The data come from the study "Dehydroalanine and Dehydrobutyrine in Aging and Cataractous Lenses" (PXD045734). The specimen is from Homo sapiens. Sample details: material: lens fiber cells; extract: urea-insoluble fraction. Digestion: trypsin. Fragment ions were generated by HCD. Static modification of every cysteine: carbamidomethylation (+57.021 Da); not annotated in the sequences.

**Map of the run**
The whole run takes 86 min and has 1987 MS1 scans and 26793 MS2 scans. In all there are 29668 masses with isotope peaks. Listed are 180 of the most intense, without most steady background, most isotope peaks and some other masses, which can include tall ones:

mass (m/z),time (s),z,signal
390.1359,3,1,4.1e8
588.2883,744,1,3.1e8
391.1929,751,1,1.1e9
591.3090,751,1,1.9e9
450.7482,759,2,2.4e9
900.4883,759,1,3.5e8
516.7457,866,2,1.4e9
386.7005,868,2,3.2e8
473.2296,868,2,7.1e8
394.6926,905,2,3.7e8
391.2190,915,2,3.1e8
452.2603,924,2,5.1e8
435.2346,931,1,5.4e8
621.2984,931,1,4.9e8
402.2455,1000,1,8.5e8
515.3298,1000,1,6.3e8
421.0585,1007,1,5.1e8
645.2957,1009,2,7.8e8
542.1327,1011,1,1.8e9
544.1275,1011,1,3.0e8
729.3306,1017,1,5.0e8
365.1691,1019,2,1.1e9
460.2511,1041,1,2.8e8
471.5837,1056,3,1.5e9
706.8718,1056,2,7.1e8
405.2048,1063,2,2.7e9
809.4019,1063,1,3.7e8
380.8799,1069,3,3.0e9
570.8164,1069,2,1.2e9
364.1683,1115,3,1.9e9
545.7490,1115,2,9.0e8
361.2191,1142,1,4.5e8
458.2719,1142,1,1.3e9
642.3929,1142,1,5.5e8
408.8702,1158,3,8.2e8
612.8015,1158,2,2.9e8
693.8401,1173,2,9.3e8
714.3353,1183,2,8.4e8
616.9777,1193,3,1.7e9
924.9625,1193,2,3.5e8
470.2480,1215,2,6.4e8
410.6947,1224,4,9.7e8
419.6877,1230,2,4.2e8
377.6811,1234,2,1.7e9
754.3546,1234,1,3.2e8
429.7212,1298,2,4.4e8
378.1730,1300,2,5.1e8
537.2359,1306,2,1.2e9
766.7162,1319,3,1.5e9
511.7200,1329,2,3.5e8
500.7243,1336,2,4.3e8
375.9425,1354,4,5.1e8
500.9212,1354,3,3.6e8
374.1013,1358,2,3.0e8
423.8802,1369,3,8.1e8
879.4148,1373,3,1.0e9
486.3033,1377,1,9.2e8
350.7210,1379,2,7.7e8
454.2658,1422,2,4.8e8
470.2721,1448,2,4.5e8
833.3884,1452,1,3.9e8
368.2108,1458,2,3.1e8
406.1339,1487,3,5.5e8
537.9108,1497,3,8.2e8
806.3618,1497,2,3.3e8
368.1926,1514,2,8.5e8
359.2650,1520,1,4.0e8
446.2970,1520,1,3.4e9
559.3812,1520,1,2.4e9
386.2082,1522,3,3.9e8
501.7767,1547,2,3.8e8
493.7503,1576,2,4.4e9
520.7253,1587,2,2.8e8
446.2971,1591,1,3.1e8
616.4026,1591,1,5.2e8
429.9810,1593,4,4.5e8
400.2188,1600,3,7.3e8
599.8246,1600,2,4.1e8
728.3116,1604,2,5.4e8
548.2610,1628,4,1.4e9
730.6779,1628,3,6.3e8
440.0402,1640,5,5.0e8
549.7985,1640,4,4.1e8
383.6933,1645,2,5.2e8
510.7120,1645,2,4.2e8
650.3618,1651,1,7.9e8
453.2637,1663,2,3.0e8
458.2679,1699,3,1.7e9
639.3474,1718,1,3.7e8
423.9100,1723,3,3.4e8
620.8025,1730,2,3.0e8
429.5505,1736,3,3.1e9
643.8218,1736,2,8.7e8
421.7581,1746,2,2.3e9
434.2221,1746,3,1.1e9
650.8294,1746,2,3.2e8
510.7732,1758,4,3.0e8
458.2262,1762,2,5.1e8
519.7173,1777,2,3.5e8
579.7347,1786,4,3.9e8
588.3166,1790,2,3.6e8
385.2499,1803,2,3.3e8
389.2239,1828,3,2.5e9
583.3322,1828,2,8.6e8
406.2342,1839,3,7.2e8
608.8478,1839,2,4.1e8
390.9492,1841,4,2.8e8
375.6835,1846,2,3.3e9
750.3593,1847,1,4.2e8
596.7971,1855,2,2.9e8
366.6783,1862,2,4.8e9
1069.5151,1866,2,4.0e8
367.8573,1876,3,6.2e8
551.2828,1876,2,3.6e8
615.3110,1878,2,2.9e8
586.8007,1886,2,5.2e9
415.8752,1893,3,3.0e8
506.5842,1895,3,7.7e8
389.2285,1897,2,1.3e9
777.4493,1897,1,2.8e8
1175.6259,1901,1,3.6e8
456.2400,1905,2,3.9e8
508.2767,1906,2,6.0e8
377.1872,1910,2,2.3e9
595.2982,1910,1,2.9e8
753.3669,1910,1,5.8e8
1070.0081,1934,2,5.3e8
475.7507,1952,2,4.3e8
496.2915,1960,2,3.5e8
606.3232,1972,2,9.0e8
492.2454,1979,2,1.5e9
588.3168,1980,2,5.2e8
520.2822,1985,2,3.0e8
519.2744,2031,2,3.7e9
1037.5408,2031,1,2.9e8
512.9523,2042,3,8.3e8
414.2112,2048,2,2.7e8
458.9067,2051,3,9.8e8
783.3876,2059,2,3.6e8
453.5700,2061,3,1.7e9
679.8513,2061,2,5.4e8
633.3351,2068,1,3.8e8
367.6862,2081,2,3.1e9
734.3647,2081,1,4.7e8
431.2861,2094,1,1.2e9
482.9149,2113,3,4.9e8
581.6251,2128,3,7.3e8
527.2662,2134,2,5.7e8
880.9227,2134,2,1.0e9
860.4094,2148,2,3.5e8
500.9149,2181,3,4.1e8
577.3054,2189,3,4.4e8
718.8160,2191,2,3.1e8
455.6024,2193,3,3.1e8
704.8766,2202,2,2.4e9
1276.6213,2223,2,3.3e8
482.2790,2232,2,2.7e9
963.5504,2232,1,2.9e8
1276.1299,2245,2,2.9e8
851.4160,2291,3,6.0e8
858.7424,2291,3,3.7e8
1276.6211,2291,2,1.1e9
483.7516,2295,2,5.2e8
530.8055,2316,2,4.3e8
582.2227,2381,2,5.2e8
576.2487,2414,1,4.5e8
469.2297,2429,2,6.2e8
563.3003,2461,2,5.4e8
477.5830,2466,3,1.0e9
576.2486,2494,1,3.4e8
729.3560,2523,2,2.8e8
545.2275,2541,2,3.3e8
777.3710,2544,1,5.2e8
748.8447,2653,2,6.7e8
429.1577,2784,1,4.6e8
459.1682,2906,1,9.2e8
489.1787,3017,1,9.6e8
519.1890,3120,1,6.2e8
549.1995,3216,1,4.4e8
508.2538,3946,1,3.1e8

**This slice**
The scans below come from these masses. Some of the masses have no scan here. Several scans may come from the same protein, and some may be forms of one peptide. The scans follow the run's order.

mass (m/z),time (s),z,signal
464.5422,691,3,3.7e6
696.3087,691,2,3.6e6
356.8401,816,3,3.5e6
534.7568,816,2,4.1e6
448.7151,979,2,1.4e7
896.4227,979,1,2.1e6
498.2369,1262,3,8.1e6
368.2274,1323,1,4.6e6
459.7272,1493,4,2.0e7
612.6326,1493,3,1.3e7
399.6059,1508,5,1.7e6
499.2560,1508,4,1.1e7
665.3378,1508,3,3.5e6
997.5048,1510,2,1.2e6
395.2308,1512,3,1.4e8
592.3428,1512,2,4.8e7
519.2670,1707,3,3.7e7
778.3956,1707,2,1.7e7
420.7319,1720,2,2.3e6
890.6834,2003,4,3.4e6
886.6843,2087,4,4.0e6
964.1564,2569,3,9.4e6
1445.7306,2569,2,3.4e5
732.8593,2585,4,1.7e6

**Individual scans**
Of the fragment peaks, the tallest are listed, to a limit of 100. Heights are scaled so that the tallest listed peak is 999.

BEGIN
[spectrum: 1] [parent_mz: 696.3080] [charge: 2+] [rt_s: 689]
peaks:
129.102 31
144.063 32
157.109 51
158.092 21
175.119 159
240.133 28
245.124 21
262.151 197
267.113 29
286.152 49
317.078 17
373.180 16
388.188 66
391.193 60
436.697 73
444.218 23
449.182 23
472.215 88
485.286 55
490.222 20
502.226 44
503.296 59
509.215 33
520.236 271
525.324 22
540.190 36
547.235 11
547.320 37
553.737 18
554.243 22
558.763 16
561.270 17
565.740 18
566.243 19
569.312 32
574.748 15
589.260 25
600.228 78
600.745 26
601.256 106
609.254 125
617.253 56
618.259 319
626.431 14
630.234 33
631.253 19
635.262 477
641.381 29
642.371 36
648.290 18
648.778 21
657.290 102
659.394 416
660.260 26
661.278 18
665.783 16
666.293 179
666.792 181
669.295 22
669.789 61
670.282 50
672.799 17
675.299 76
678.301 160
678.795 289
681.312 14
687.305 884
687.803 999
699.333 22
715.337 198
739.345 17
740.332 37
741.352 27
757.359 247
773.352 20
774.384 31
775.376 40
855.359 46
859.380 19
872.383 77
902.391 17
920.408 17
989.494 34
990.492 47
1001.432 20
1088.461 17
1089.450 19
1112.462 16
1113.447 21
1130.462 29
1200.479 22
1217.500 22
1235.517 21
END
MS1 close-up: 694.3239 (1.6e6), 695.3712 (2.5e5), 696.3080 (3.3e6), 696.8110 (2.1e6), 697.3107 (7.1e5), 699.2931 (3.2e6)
First choice: REGEERDEESR, probability 0.99
Source protein: Filensin (BFSP1, Q12934)
Fragment assignments: 157.109 y1-18, 158.092 y1-17, 175.119 y1, 245.124 y2-17, 262.151 y2, 286.152 b2, 373.180 y3-18, 391.193 y3, 436.697 b7^2+, 444.218 a4, 472.215 b4, 502.226 y4-18, 520.236 y4, 553.737 y9^2+, 554.243 y9^2+ 13C, 565.740 b9^2+, 566.243 b9^2+ 13C, 600.745 b10-17^2+, 601.256 b5, 609.254 b10^2+, 617.253 y5-18, 618.259 y10^2+, 635.262 y5, 687.305 parent-18^2+, 687.803 parent-17^2+, 739.345 b6-18, 740.332 b6-17, 757.359 b6, 773.352 y6-18, 855.359 b7-17, 872.383 b7, 902.391 y7-18, 920.408 y7, 1001.432 b8, 1088.461 y9-18, 1089.450 y9-17, 1112.462 b9-18, 1113.447 b9-17, 1130.462 b9, 1200.479 b10-17, 1217.500 b10, 1235.517 y10

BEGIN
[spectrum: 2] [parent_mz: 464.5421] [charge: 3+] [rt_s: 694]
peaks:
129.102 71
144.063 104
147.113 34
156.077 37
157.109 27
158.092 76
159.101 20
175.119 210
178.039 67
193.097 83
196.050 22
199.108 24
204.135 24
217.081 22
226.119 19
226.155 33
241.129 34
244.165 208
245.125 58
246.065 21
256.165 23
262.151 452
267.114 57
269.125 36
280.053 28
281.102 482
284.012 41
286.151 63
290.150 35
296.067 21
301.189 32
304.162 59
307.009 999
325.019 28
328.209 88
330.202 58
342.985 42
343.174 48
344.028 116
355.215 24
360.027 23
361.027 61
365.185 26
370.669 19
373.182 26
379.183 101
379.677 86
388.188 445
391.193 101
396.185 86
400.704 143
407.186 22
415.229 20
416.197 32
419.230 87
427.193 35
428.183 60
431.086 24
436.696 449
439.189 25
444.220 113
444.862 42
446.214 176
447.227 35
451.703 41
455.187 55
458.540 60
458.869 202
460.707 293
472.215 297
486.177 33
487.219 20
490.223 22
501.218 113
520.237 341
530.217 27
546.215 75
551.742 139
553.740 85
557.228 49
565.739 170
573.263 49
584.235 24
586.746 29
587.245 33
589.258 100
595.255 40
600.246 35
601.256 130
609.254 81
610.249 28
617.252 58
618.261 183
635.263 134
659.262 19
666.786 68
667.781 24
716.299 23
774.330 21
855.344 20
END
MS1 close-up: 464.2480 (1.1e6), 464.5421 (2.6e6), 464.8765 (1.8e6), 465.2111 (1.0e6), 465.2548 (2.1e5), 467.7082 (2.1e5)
Same neutral mass as scan 1, in a different charge state and at about the same time. The peaks in common include scan 1's b10^2+, y1, y2, y3, y4, y5, y9^2+ and y10^2+.
First choice: REGEERDEESR, probability 0.99
Source protein: Filensin (BFSP1, Q12934)
Fragment assignments: 157.109 y1-18, 158.092 y1-17, 175.119 y1, 217.081 ES internal, 245.125 y2-17, 262.151 y2, 269.125 b2-17, 286.151 b2, 343.174 b3, 370.669 b6-17^2+, 373.182 y3-18, 379.183 b6^2+, 391.193 y3, 396.185 y6^2+, 428.183 b7-17^2+, 436.696 b7^2+, 444.220 a4, 451.703 y7-18^2+, 455.187 b4-17, 458.540 parent-18^3+, 458.869 parent-17^3+, 460.707 y7^2+, 472.215 b4, 501.218 b8^2+, 520.237 y4, 530.217 EERD internal, 553.740 y9^2+, 557.228 b9-17^2+, 565.739 b9^2+, 573.263 a5, 584.235 b5-17, 600.246 b10-18^2+, 601.256 b5, 609.254 b10^2+, 617.252 y5-18, 618.261 y10^2+, 635.263 y5, 774.330 y6-17

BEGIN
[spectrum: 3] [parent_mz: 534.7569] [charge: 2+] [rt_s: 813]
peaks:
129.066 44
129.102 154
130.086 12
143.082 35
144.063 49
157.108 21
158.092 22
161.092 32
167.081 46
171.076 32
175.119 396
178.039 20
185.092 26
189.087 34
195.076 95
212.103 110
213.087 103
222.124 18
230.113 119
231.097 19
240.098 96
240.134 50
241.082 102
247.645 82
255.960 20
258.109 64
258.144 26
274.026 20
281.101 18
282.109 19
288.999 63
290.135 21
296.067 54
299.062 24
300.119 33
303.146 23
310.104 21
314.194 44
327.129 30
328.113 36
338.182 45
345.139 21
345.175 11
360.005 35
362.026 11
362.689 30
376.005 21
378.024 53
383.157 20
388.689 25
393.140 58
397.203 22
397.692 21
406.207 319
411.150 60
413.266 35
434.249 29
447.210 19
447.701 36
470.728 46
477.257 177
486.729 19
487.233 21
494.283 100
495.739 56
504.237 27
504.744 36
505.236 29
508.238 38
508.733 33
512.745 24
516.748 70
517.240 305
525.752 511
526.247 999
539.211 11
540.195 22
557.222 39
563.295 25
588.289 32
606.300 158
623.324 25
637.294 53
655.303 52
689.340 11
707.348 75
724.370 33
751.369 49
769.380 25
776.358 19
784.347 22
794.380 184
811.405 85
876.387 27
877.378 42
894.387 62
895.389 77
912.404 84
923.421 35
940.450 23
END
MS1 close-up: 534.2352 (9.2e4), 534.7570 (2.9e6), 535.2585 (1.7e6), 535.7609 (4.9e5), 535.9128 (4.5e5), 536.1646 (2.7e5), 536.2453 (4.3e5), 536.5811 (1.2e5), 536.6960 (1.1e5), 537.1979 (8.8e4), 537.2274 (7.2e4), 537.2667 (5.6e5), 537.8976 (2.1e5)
First choice: QESTEYRR, probability 0.99
Source protein: Vimentin (VIM, P08670)
Fragment assignments: 157.108 y1-18, 158.092 y1-17, 161.092 ST-28 internal, 171.076 ST-18 internal, 175.119 y1, 189.087 ST internal, 213.087 TE-18 internal, 230.113 a2, 231.097 TE internal, 240.098 b2-18, 241.082 b2-17, 258.109 b2, 314.194 y2-17, 327.129 b3-18, 328.113 b3-17, 345.139 b3, 362.689 y5^2+, 397.203 y6-18^2+, 397.692 y6-17^2+, 406.207 y6^2+, 447.701 b7^2+, 470.728 y7^2+, 477.257 y3-17, 494.283 y3, 525.752 parent-18^2+, 526.247 parent-17^2+, 557.222 b5-18, 606.300 y4-17, 623.324 y4, 707.348 y5-17, 724.370 y5, 794.380 y6-17, 811.405 y6, 876.387 b7-18, 894.387 b7, 923.421 y7-17, 940.450 y7

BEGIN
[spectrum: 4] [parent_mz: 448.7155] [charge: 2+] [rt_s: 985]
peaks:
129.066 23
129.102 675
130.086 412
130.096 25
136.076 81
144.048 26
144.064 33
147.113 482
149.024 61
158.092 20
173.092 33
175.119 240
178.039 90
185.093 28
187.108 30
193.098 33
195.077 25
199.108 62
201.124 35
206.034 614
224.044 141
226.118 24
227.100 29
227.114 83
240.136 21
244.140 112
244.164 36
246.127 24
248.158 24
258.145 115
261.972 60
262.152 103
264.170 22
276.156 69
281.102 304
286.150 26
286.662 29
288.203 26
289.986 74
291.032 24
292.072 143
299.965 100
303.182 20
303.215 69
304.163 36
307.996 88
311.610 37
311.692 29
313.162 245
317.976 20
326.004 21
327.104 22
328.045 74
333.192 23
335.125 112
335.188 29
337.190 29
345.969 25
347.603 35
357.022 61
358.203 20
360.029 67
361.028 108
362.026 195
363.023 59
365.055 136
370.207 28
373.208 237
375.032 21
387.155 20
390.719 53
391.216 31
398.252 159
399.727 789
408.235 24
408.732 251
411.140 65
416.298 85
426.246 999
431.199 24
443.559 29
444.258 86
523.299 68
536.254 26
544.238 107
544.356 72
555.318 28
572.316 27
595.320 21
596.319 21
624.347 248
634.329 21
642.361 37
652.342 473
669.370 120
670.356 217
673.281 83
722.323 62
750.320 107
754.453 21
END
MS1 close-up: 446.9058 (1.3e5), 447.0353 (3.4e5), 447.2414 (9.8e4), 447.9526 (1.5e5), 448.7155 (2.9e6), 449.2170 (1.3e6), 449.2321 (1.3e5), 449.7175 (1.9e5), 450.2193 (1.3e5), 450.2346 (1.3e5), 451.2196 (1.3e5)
First choice: SRS[+79.9663]LPEK, probability 0.98
Source protein: Filensin (BFSP1, Q12934)
Fragment assignments: 129.102 y1-18, 130.086 y1-17, 147.113 y1, 227.114 b2-17, 244.140 b2, 258.145 y2-18, 262.152 b5-98^2+, 276.156 y2, 313.162 b3-98, 373.208 y3, 399.727 parent-98^2+, 411.140 b3, 426.246 b4-98, 523.299 b5-98, 555.318 y5-98, 652.342 b6-98, 722.323 a6, 750.320 b6

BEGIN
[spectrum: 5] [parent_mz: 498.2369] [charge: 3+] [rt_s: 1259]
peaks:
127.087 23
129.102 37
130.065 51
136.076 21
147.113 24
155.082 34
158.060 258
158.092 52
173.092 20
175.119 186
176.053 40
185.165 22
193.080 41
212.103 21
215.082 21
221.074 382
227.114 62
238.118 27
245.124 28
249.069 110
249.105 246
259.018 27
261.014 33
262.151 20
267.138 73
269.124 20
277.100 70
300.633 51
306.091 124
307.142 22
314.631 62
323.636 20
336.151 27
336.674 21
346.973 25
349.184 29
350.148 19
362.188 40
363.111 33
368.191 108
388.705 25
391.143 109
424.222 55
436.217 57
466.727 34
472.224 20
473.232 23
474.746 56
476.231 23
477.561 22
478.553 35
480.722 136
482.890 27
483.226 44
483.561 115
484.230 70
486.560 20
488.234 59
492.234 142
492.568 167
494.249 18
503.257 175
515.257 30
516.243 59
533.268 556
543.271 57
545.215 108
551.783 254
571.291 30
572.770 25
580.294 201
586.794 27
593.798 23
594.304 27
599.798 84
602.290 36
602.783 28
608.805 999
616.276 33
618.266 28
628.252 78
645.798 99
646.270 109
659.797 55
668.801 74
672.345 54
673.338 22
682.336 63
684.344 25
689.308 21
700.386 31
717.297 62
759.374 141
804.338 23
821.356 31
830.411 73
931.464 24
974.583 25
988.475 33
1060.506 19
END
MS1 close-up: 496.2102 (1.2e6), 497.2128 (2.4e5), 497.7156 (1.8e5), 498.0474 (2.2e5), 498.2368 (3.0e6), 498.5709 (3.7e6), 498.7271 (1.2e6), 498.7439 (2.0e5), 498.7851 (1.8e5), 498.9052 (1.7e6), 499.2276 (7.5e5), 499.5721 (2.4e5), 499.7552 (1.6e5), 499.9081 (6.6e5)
First choice: unidentified

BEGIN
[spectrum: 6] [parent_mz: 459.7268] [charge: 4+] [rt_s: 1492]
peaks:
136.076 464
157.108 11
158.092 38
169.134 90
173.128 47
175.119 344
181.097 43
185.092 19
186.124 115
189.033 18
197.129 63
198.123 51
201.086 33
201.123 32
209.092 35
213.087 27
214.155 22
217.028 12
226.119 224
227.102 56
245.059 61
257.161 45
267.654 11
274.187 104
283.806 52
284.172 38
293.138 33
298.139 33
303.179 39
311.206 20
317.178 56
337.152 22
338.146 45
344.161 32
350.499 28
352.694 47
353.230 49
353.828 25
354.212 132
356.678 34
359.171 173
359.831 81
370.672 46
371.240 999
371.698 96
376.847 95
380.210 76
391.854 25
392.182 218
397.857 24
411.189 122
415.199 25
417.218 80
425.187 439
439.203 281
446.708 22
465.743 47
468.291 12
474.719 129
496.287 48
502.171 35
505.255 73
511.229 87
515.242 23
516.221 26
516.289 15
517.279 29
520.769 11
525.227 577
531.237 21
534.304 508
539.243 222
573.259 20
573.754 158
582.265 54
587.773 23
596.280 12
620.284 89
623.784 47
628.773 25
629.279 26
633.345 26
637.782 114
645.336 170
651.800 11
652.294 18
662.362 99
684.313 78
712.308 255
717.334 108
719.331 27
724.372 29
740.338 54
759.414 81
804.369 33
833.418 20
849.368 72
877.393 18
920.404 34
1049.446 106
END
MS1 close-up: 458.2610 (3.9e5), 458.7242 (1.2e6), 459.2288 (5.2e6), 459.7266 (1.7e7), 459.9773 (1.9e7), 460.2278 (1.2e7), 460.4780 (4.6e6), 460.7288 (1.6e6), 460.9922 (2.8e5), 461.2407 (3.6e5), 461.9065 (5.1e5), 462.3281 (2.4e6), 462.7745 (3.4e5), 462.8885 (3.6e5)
First choice: M[+15.9949]D[-18.0106]ERPIHAEPQYPVR, probability 0.70 or M[+15.9949]DE[-18.0106]RPIHAEPQYPVR, probability 0.15 or MD[-18.0106]ERP[+15.9949]IHAEPQYPVR, probability 0.05
The site of the modification is ambiguous.
Source protein: Cadherin-2 (CDH2, P19022)
Fragment assignments (first sequence): 136.076 Imm-Y, 157.108 y1-18, 158.092 y1-17, 169.134 PV-28 internal, 175.119 y1, 186.124 y3^2+, 197.129 PV internal, 198.123 PQ-28 internal, 201.086 AE internal, 209.092 EP-18 internal, 226.119 PQ internal, 227.102 EP internal, 245.059 b2, 257.161 y2-17, 267.654 y4^2+, 274.187 y2, 293.138 b7^3+, 298.139 AEP internal, 338.146 HAE internal, 353.230 y3-18, 354.212 y3-17, 359.831 b9^3+, 370.672 b6^2+, 371.240 y3, 371.698 y6-17^2+, 380.210 y6^2+, 392.182 b10^3+, 439.203 b7^2+, 474.719 b8^2+, 496.287 ERPI internal, 516.289 y4-18, 517.279 y4-17, 534.304 y4, 539.243 b9^2+, 587.773 b10^2+, 645.336 y5-17, 651.800 b11^2+, 662.362 y5, 740.338 b6, 759.414 y6, 877.393 b7

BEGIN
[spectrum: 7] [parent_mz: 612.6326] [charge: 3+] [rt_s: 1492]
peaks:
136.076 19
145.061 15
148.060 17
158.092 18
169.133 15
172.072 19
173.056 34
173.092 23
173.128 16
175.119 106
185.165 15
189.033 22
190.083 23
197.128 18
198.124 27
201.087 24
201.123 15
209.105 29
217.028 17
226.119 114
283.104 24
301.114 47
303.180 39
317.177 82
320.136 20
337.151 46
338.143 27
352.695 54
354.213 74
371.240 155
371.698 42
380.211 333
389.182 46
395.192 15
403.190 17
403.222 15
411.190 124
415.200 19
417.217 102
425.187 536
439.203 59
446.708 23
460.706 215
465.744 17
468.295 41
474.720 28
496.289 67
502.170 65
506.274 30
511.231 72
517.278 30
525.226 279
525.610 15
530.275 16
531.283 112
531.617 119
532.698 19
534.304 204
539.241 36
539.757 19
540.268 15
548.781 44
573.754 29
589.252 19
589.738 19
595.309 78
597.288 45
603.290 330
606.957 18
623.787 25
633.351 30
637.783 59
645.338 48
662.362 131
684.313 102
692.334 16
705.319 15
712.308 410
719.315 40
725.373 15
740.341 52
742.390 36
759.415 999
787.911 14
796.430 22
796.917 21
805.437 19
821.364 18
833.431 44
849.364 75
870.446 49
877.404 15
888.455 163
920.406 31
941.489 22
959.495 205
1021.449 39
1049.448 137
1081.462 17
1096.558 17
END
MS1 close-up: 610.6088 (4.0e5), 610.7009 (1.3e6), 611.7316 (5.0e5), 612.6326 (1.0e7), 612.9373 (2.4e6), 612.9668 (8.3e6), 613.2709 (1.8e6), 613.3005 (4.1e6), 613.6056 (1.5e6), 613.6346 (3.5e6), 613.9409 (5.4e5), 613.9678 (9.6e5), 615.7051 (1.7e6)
First choice: M[+15.9949]D[-18.0106]ERPIHAEPQYPVR, probability 0.60 or M[+15.9949]DE[-18.0106]RPIHAEPQYPVR, probability 0.20 or MD[-18.0106]ERP[+15.9949]IHAEPQYPVR, probability 0.05
The site of the modification is ambiguous.
Source protein: Cadherin-2 (CDH2, P19022)
Fragment assignments (first sequence): 136.076 Imm-Y, 158.092 y1-17, 169.133 PV-28 internal, 173.092 AE-28 internal, 175.119 y1, 197.128 PV internal, 198.124 PQ-28 internal, 201.087 AE internal, 209.105 HA internal, 226.119 PQ internal, 320.136 HAE-18 internal, 338.143 HAE internal, 354.213 y3-17, 371.240 y3, 371.698 y6-17^2+, 380.211 y6^2+, 389.182 PQY internal, 439.203 b7^2+, 474.720 b8^2+, 496.289 ERPI internal, 517.278 y4-17, 531.283 y13^3+, 531.617 y13^3+ 13C, 534.304 y4, 539.241 b9^2+, 540.268 y9-17^2+, 548.781 y9^2+, 606.957 parent-17^3+, 645.338 y5-17, 662.362 y5, 740.341 b6, 742.390 y6-17, 759.415 y6, 787.911 y13-17^2+, 870.446 y7-18, 877.404 b7, 888.455 y7, 941.489 y8-18, 959.495 y8, 1096.558 y9

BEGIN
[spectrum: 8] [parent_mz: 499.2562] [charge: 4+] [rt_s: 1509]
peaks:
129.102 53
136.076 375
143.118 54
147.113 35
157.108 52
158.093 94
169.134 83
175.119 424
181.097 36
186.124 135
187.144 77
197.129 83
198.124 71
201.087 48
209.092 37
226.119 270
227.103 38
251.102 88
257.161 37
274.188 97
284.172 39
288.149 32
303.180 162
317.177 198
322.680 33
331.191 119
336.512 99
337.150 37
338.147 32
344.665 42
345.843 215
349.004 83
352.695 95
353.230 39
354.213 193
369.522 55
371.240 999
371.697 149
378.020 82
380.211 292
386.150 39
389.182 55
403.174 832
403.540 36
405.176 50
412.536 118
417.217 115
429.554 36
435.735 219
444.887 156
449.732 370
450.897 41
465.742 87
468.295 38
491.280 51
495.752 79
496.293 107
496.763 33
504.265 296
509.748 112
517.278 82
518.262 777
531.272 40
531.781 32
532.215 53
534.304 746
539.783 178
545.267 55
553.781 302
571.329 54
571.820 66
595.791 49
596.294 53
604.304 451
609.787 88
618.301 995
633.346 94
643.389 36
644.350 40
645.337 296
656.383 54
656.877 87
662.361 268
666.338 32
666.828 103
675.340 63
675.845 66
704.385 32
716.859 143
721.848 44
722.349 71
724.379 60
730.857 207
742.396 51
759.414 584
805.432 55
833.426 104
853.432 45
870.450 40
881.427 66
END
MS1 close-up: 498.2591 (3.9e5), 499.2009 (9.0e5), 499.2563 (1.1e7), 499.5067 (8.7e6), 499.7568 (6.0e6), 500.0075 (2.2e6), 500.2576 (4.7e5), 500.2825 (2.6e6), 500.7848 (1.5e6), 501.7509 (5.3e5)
First choice: RMDERPIHAEPQYPVR, probability 0.99
Source protein: Cadherin-2 (CDH2, P19022)
Fragment assignments: 136.076 Imm-Y, 157.108 y1-18, 158.093 y1-17, 169.134 PV-28 internal, 175.119 y1, 186.124 y3^2+, 197.129 PV internal, 198.124 PQ-28 internal, 201.087 AE internal, 209.092 EP-18 internal, 226.119 PQ internal, 227.103 EP internal, 257.161 y2-17, 274.188 y2, 288.149 b2, 338.147 HAE internal, 344.665 b5^2+, 345.843 b8^3+, 353.230 y3-18, 354.213 y3-17, 369.522 b9^3+, 371.240 y3, 371.697 y6-17^2+, 380.211 y6^2+, 386.150 b3-17, 389.182 PQY internal, 403.174 b3, 412.536 b10^3+, 444.887 b11^3+, 449.732 b7^2+, 509.748 b8-17^2+, 517.278 y4-17, 518.262 b8^2+, 532.215 b4, 534.304 y4, 545.267 b9-17^2+, 553.781 b9^2+, 609.787 b10-17^2+, 618.301 b10^2+, 645.337 y5-17, 662.361 y5, 666.828 b11^2+, 721.848 b12-18^2+, 722.349 b12-17^2+, 730.857 b12^2+, 759.414 y6, 870.450 y7-18, 881.427 b7-17

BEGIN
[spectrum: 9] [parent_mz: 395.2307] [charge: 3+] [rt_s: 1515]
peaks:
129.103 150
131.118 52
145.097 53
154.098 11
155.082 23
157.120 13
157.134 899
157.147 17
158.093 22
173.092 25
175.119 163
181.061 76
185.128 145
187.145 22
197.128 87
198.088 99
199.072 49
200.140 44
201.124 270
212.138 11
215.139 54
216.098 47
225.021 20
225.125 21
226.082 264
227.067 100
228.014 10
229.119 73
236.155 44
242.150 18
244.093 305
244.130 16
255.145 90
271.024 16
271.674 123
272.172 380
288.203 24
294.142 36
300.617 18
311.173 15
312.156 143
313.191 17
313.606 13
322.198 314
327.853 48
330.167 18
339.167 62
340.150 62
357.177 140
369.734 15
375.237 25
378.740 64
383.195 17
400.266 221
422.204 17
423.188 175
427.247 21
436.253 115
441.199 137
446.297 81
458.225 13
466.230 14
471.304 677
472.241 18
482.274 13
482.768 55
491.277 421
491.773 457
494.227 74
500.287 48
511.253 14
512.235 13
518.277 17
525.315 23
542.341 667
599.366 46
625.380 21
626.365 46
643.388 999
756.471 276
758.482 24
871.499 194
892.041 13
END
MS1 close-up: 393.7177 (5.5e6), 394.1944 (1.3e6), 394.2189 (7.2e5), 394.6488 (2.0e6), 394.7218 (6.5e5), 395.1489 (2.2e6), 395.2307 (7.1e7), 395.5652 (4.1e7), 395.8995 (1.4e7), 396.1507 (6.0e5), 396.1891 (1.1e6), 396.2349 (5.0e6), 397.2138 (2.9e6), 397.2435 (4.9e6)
First choice: ALQDITAAKPR, probability 0.99
Source protein: Filensin (BFSP1, Q12934)
Fragment assignments: 145.097 TA-28 internal, 155.082 TA-18 internal, 157.134 a2, 158.093 y1-17, 173.092 TA internal, 175.119 y1, 185.128 b2, 187.145 IT-28 internal, 197.128 IT-18 internal, 200.140 AK internal, 201.124 DI-28 internal, 215.139 IT internal, 216.098 QD-28 internal, 229.119 DI internal, 236.155 y4^2+, 242.150 LQ internal, 244.093 QD internal, 244.130 TAA internal, 255.145 y2-17, 271.674 y5^2+, 272.172 y2, 312.156 DIT-18 internal, 313.191 b3, 322.198 y6^2+, 330.167 DIT internal, 357.177 LQD internal, 369.734 y7-18^2+, 378.740 y7^2+, 400.266 y3, 427.247 y8-18^2+, 436.253 y8^2+, 458.225 QDIT internal, 471.304 y4, 491.277 y9-18^2+, 491.773 y9-17^2+, 500.287 y9^2+, 525.315 y5-17, 542.341 y5, 625.380 y6-18, 626.365 y6-17, 643.388 y6, 756.471 y7, 871.499 y8

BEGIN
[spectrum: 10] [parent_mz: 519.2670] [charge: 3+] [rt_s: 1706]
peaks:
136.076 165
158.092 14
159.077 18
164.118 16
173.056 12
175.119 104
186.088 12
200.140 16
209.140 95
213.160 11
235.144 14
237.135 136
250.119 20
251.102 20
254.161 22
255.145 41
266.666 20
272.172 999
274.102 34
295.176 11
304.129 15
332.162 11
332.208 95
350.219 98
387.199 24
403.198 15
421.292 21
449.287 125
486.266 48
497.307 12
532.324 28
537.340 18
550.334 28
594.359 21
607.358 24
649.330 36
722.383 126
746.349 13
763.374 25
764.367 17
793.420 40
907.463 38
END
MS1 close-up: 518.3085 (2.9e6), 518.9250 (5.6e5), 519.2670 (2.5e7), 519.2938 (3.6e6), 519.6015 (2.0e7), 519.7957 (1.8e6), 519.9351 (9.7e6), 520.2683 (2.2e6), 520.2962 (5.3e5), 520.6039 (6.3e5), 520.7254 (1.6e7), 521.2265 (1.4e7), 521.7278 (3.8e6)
First choice: HVLVTGDANYVDPR, probability 0.99
Source protein: Filensin (BFSP1, Q12934)
Fragment assignments: 136.076 Imm-Y, 158.092 y1-17, 159.077 TG internal, 173.056 GD internal, 175.119 y1, 186.088 AN internal, 209.140 a2, 213.160 VL internal, 237.135 b2, 254.161 y2-18, 255.145 y2-17, 266.666 b5-18^2+, 272.172 y2, 274.102 TGD internal, 295.176 b6-18^2+, 332.208 b3-18, 350.219 b3, 387.199 y3, 421.292 a4, 449.287 b4, 486.266 y4, 532.324 b5-18, 550.334 b5, 607.358 b6, 649.330 y5, 722.383 b7, 746.349 y6-17, 763.374 y6, 793.420 b8, 907.463 b9

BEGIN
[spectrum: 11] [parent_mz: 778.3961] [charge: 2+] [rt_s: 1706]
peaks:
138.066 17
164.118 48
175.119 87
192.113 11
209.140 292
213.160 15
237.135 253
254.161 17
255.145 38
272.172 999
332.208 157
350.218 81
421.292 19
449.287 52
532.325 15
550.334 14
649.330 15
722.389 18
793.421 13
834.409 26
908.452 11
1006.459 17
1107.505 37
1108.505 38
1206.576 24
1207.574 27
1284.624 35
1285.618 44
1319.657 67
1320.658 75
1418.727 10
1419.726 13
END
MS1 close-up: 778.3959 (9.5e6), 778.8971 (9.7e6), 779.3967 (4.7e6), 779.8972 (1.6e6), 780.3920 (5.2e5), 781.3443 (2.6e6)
Same neutral mass as scan 10, at another charge and at about the same time. The peaks in common include that scan's b3, b4, b5, b7, b8, y1, y2 and y5.
First choice: HVLVTGDANYVDPR, probability 0.99
Source protein: Filensin (BFSP1, Q12934)
Fragment assignments: 175.119 y1, 209.140 a2, 213.160 VL internal, 237.135 b2, 254.161 y2-18, 255.145 y2-17, 272.172 y2, 332.208 b3-18, 350.218 b3, 421.292 a4, 449.287 b4, 532.325 b5-18, 550.334 b5, 649.330 y5, 722.389 b7, 793.421 b8, 834.409 y7, 1006.459 y9, 1107.505 y10, 1108.505 y10 13C, 1206.576 y11, 1207.574 y11 13C, 1284.624 b12, 1285.618 b12 13C, 1319.657 y12, 1320.658 y12 13C, 1418.727 y13, 1419.726 y13 13C

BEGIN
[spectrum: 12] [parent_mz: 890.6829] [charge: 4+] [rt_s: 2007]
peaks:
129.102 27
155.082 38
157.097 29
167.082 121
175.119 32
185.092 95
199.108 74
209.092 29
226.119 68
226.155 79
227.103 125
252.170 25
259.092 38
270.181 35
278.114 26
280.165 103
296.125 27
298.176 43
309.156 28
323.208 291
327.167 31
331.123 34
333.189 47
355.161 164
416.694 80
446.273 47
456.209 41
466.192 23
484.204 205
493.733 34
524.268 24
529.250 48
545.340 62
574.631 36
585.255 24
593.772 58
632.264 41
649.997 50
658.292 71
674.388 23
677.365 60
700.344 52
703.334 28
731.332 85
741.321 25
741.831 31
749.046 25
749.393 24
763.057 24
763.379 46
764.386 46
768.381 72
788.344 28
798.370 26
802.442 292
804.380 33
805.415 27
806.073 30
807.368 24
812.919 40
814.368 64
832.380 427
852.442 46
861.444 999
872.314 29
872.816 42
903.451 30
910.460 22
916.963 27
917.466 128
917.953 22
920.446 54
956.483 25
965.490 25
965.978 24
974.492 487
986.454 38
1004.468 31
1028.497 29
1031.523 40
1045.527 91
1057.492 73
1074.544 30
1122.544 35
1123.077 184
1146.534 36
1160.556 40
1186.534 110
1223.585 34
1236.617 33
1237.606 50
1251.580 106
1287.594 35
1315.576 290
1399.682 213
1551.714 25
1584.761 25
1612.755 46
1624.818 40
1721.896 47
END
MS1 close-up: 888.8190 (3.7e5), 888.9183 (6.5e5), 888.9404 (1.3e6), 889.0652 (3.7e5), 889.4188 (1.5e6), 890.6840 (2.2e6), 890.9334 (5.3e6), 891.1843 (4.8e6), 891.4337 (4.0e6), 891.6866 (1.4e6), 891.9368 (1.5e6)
First choice: RPCAM[+15.9949]VTPGAEEPSIPEPPKPAADQDGAEVLGTR, probability 0.99
Source protein: Filensin (BFSP1, Q12934)
Fragment assignments: 155.082 PG internal, 157.097 PS-28 internal, 167.082 PS-18 internal, 175.119 y1, 185.092 PS internal, 199.108 TP internal, 209.092 EP-18 internal, 226.119 PGA internal, 226.155 PK internal, 227.103 EP internal, 259.092 EE internal, 270.181 VLG internal, 280.165 VTP-18 internal, 298.176 VTP internal, 323.208 PPK internal, 327.167 TPGA internal, 333.189 y3, 355.161 PGAE internal, 416.694 b7^2+, 446.273 y4, 484.204 PGAEE internal, 493.733 b9^2+, 524.268 PSIPE internal, 529.250 b10^2+, 545.340 y5, 574.631 y17^3+, 585.255 b11-17^2+, 593.772 b11^2+, 632.264 b5, 649.997 y19^3+, 658.292 b12^2+, 674.388 y6, 700.344 y14^2+, 703.334 a6, 731.332 b6, 749.046 y22^3+, 764.386 y15^2+, 768.381 b7-64, 798.370 b15-17^2+, 802.442 y8, 804.380 a7, 812.919 y16^2+, 814.368 b7-18, 832.380 b7, 852.442 y17-18^2+, 861.444 y17^2+, 916.963 y18-18^2+, 917.466 y9, 965.490 y19-18^2+, 965.978 y19-17^2+, 974.492 y19^2+, 986.454 b9, 1028.497 y10-17, 1045.527 y10, 1057.492 b10, 1074.544 y21^2+, 1123.077 y22^2+, 1160.556 y11, 1186.534 b11, 1251.580 b12-64, 1315.576 b12, 1399.682 y14, 1612.755 b15, 1624.818 y16, 1721.896 y17

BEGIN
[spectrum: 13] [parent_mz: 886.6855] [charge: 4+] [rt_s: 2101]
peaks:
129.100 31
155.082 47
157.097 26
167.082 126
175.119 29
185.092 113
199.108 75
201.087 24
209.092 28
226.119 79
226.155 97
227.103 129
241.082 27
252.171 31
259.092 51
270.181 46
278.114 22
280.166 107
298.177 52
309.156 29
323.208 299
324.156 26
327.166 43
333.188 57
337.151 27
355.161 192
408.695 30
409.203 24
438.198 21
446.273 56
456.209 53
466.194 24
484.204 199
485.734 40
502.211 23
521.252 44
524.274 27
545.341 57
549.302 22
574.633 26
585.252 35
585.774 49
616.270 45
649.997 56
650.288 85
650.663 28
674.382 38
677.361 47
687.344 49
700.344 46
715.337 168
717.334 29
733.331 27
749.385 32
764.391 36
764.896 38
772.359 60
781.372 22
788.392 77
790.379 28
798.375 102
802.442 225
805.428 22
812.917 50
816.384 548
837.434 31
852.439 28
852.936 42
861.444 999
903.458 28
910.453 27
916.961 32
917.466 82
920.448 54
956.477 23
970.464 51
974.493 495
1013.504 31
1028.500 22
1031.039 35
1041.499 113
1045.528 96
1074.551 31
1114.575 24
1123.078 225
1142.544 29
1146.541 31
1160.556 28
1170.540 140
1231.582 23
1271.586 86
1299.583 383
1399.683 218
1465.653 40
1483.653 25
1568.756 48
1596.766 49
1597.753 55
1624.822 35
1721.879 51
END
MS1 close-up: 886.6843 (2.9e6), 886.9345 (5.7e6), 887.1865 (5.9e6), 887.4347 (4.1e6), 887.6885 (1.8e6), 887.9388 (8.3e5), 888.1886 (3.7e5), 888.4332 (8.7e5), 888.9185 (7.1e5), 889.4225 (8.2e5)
Relative to scan 12, the neutral mass is about 15.99 Da lighter. Shared peaks include that scan's y16^2+, y17, y17^2+, y17^3+, y19^2+, y19^3+, y21^2+ and y22^2+. Moved by the same mass, divided by the ion's charge: that scan's b5 to 616.270, b6 to 715.337, b7 to 816.384, b7^2+ to 408.695, b9 to 970.464.
First choice: RPCAMVTPGAEEPSIPEPPKPAADQDGAEVLGTR, probability 0.99
Source protein: Filensin (BFSP1, Q12934)
Fragment assignments: 155.082 PG internal, 157.097 PS-28 internal, 167.082 PS-18 internal, 175.119 y1, 185.092 PS internal, 199.108 TP internal, 201.087 AE internal, 209.092 EP-18 internal, 226.119 PGA internal, 226.155 PK internal, 227.103 EP internal, 241.082 EE-18 internal, 259.092 EE internal, 270.181 VLG internal, 280.166 VTP-18 internal, 298.177 VTP internal, 323.208 PPK internal, 324.156 PEP internal, 327.166 TPGA internal, 333.188 y3, 355.161 PGAE internal, 408.695 b7^2+, 446.273 y4, 484.204 PGAEE internal, 485.734 b9^2+, 521.252 b10^2+, 524.274 PSIPE internal, 545.341 y5, 549.302 PEPPK internal, 574.633 y17^3+, 585.774 b11^2+, 616.270 b5, 649.997 y19^3+, 674.382 y6, 687.344 a6, 700.344 y14^2+, 715.337 b6, 733.331 b14-18^2+, 764.391 y15^2+, 764.896 y15^2+ 13C, 788.392 a7, 798.375 b7-18, 802.442 y8, 812.917 y16^2+, 816.384 b7, 852.439 y17-18^2+, 852.936 y17-17^2+, 861.444 y17^2+, 916.961 y18-18^2+, 917.466 y9, 970.464 b9, 974.493 y19^2+, 1013.504 a10, 1028.500 y10-17, 1031.039 y20^2+, 1041.499 b10, 1045.528 y10, 1074.551 y21^2+, 1123.078 y22^2+, 1142.544 y11-18, 1160.556 y11, 1170.540 b11, 1231.582 y12, 1271.586 a12, 1299.583 b12, 1399.683 y14, 1465.653 b14-18, 1568.756 a15, 1596.766 b15, 1597.753 b31-17^2+, 1624.822 y16, 1721.879 y17

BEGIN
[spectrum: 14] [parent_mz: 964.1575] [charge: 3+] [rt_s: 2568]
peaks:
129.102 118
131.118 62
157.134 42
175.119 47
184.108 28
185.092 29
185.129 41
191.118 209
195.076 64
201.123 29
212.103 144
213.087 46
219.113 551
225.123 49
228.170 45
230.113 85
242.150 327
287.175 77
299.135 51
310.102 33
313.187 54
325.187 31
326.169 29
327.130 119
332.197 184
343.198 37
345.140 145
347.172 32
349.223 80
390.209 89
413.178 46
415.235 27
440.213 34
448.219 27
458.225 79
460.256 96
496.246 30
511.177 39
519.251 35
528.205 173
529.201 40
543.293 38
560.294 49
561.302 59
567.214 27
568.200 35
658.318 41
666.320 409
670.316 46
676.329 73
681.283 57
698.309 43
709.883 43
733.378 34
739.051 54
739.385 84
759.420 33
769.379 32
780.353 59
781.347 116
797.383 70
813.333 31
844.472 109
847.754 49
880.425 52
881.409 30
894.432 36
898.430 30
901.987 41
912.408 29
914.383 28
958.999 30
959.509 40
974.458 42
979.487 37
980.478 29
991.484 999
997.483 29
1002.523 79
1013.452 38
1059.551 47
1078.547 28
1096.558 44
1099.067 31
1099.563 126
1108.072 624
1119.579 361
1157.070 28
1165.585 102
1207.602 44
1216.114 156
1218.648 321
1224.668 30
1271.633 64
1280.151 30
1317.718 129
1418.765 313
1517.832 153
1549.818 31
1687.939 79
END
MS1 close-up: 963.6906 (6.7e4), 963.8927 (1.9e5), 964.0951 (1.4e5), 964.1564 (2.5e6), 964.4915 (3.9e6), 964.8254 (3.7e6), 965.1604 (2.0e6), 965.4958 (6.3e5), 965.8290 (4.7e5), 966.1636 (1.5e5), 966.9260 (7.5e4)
First choice: FAIQTDPNSNDGLVTVVKPIDFETNR, probability 0.99
Source protein: Cadherin-2 (CDH2, P19022)
Fragment assignments: 157.134 AI-28 internal, 175.119 y1, 184.108 PN-28 internal, 185.092 DP-28 internal, 185.129 AI internal, 191.118 a2, 201.123 VT internal, 212.103 PN internal, 213.087 DP internal, 219.113 b2, 228.170 VK internal, 230.113 QT internal, 242.150 IQ internal, 299.135 PNS internal, 313.187 AIQ internal, 325.187 IQT-18 internal, 326.169 PID internal, 327.130 DPN internal, 332.197 b3, 343.198 IQT internal, 345.140 QTD internal, 390.209 y3, 413.178 PNSN internal, 458.225 IQTD internal, 460.256 b4, 496.246 y8^2+, 519.251 y4, 528.205 PNSND internal, 543.293 b5-18, 560.294 y9^2+, 561.302 b5, 658.318 b6-18, 666.320 y5, 676.329 b6, 709.883 y12^2+, 759.420 y13^2+, 781.347 y6, 844.472 y15^2+, 894.432 y7, 901.987 y16^2+, 958.999 y17^2+, 959.509 y17^2+ 13C, 974.458 b9, 991.484 y8, 1002.523 y18^2+, 1059.551 y19^2+, 1099.067 y20-18^2+, 1099.563 y20-17^2+, 1108.072 y20^2+, 1119.579 y9, 1157.070 y21-17^2+, 1165.585 y21^2+, 1207.602 y22-17^2+, 1216.114 y22^2+, 1218.648 y10, 1271.633 y23-17^2+, 1317.718 y11, 1418.765 y12, 1517.832 y13, 1687.939 y15

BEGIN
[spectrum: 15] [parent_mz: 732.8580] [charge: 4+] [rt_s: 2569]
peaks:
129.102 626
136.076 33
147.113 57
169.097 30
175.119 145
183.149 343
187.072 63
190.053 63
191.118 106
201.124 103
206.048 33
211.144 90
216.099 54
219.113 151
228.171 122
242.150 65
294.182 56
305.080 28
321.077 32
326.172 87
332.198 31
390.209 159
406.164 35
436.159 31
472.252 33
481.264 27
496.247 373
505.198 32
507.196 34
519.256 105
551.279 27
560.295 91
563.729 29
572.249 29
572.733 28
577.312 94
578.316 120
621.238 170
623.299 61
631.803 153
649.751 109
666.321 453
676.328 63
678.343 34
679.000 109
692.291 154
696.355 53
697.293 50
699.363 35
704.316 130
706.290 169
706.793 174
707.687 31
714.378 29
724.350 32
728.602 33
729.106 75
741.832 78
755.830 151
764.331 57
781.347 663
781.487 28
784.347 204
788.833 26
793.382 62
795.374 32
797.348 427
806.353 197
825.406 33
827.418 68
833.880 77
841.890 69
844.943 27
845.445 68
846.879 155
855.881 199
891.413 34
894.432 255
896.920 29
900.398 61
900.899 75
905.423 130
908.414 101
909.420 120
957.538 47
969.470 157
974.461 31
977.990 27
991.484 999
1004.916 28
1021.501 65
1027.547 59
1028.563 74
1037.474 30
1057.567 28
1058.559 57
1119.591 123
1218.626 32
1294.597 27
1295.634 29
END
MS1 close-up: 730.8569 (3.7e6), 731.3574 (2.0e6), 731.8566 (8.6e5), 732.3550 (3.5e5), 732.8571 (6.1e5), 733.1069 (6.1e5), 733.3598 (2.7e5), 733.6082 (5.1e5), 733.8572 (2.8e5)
Relative to scan 14, this peptide measures about 37.95 Da heavier. Recurring here: that scan's y4, y5, y6, y7, y8, y8^2+, y9 and y9^2+. Moved by the same mass, divided by the ion's charge: scan 14's y17^2+ to 977.990, y18^2+ to 1021.501.
First choice: FAIQTDPNSNDGLVTVVKPIDFETNR, carrying a potassium ion in place of a proton (+37.956 Da) at an undetermined site, probability 0.90
Source protein: Cadherin-2 (CDH2, P19022)
Fragment assignments: 175.119 y1, 191.118 a2, 219.113 b2, 326.172 PID internal, 332.198 b3, 390.209 y3, 496.247 y8^2+, 519.256 y4, 560.295 y9^2+, 666.321 y5, 676.328 b6, 728.602 parent-17^4+, 764.331 y6-17, 781.347 y6, 894.432 y7, 969.470 b18^2+, 974.461 b9, 977.990 y17^2+, 991.484 y8, 1021.501 y18^2+, 1119.591 y9

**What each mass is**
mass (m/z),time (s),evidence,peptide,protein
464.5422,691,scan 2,REGEERDEESR,BFSP1
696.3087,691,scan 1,REGEERDEESR,BFSP1
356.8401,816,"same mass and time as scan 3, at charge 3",QESTEYRR,VIM
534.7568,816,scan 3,QESTEYRR,VIM
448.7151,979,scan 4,SRS[+79.9663]LPEK,BFSP1
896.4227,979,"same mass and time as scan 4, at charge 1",SRS[+79.9663]LPEK,BFSP1
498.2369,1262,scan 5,no label,-
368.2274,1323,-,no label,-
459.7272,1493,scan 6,M[+15.9949]D[-18.0106]ERPIHAEPQYPVR (site uncertain),CDH2
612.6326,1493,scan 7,M[+15.9949]D[-18.0106]ERPIHAEPQYPVR (site uncertain),CDH2
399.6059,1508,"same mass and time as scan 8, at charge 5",RMDERPIHAEPQYPVR,CDH2
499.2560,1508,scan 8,RMDERPIHAEPQYPVR,CDH2
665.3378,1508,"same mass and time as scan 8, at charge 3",RMDERPIHAEPQYPVR,CDH2
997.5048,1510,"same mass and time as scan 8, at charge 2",RMDERPIHAEPQYPVR,CDH2
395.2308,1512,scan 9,ALQDITAAKPR,BFSP1
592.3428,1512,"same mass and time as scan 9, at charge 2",ALQDITAAKPR,BFSP1
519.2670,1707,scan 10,HVLVTGDANYVDPR,BFSP1
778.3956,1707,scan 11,HVLVTGDANYVDPR,BFSP1
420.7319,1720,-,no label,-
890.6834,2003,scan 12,RPCAM[+15.9949]VTPGAEEPSIPEPPKPAADQDGAEVLGTR,BFSP1
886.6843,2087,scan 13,RPCAMVTPGAEEPSIPEPPKPAADQDGAEVLGTR,BFSP1
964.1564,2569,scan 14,FAIQTDPNSNDGLVTVVKPIDFETNR,CDH2
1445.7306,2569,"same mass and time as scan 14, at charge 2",FAIQTDPNSNDGLVTVVKPIDFETNR,CDH2
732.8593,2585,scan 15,"FAIQTDPNSNDGLVTVVKPIDFETNR and a potassium ion in place of a proton (+37.956 Da), position not fixed by the fragments",CDH2

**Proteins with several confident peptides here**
- Scans 1, 2, 4, 9, 10, 11, 12 and 13: 5 peptides of Filensin (BFSP1, Q12934). These scans cover residues 352-362, 470-483 and 560-611 of its 665 residues.
- Scans 6, 7, 8, 14 and 15: 3 peptides of Cadherin-2 (CDH2, P19022). These scans cover residues 431-456 and 808-823 of its 906 residues.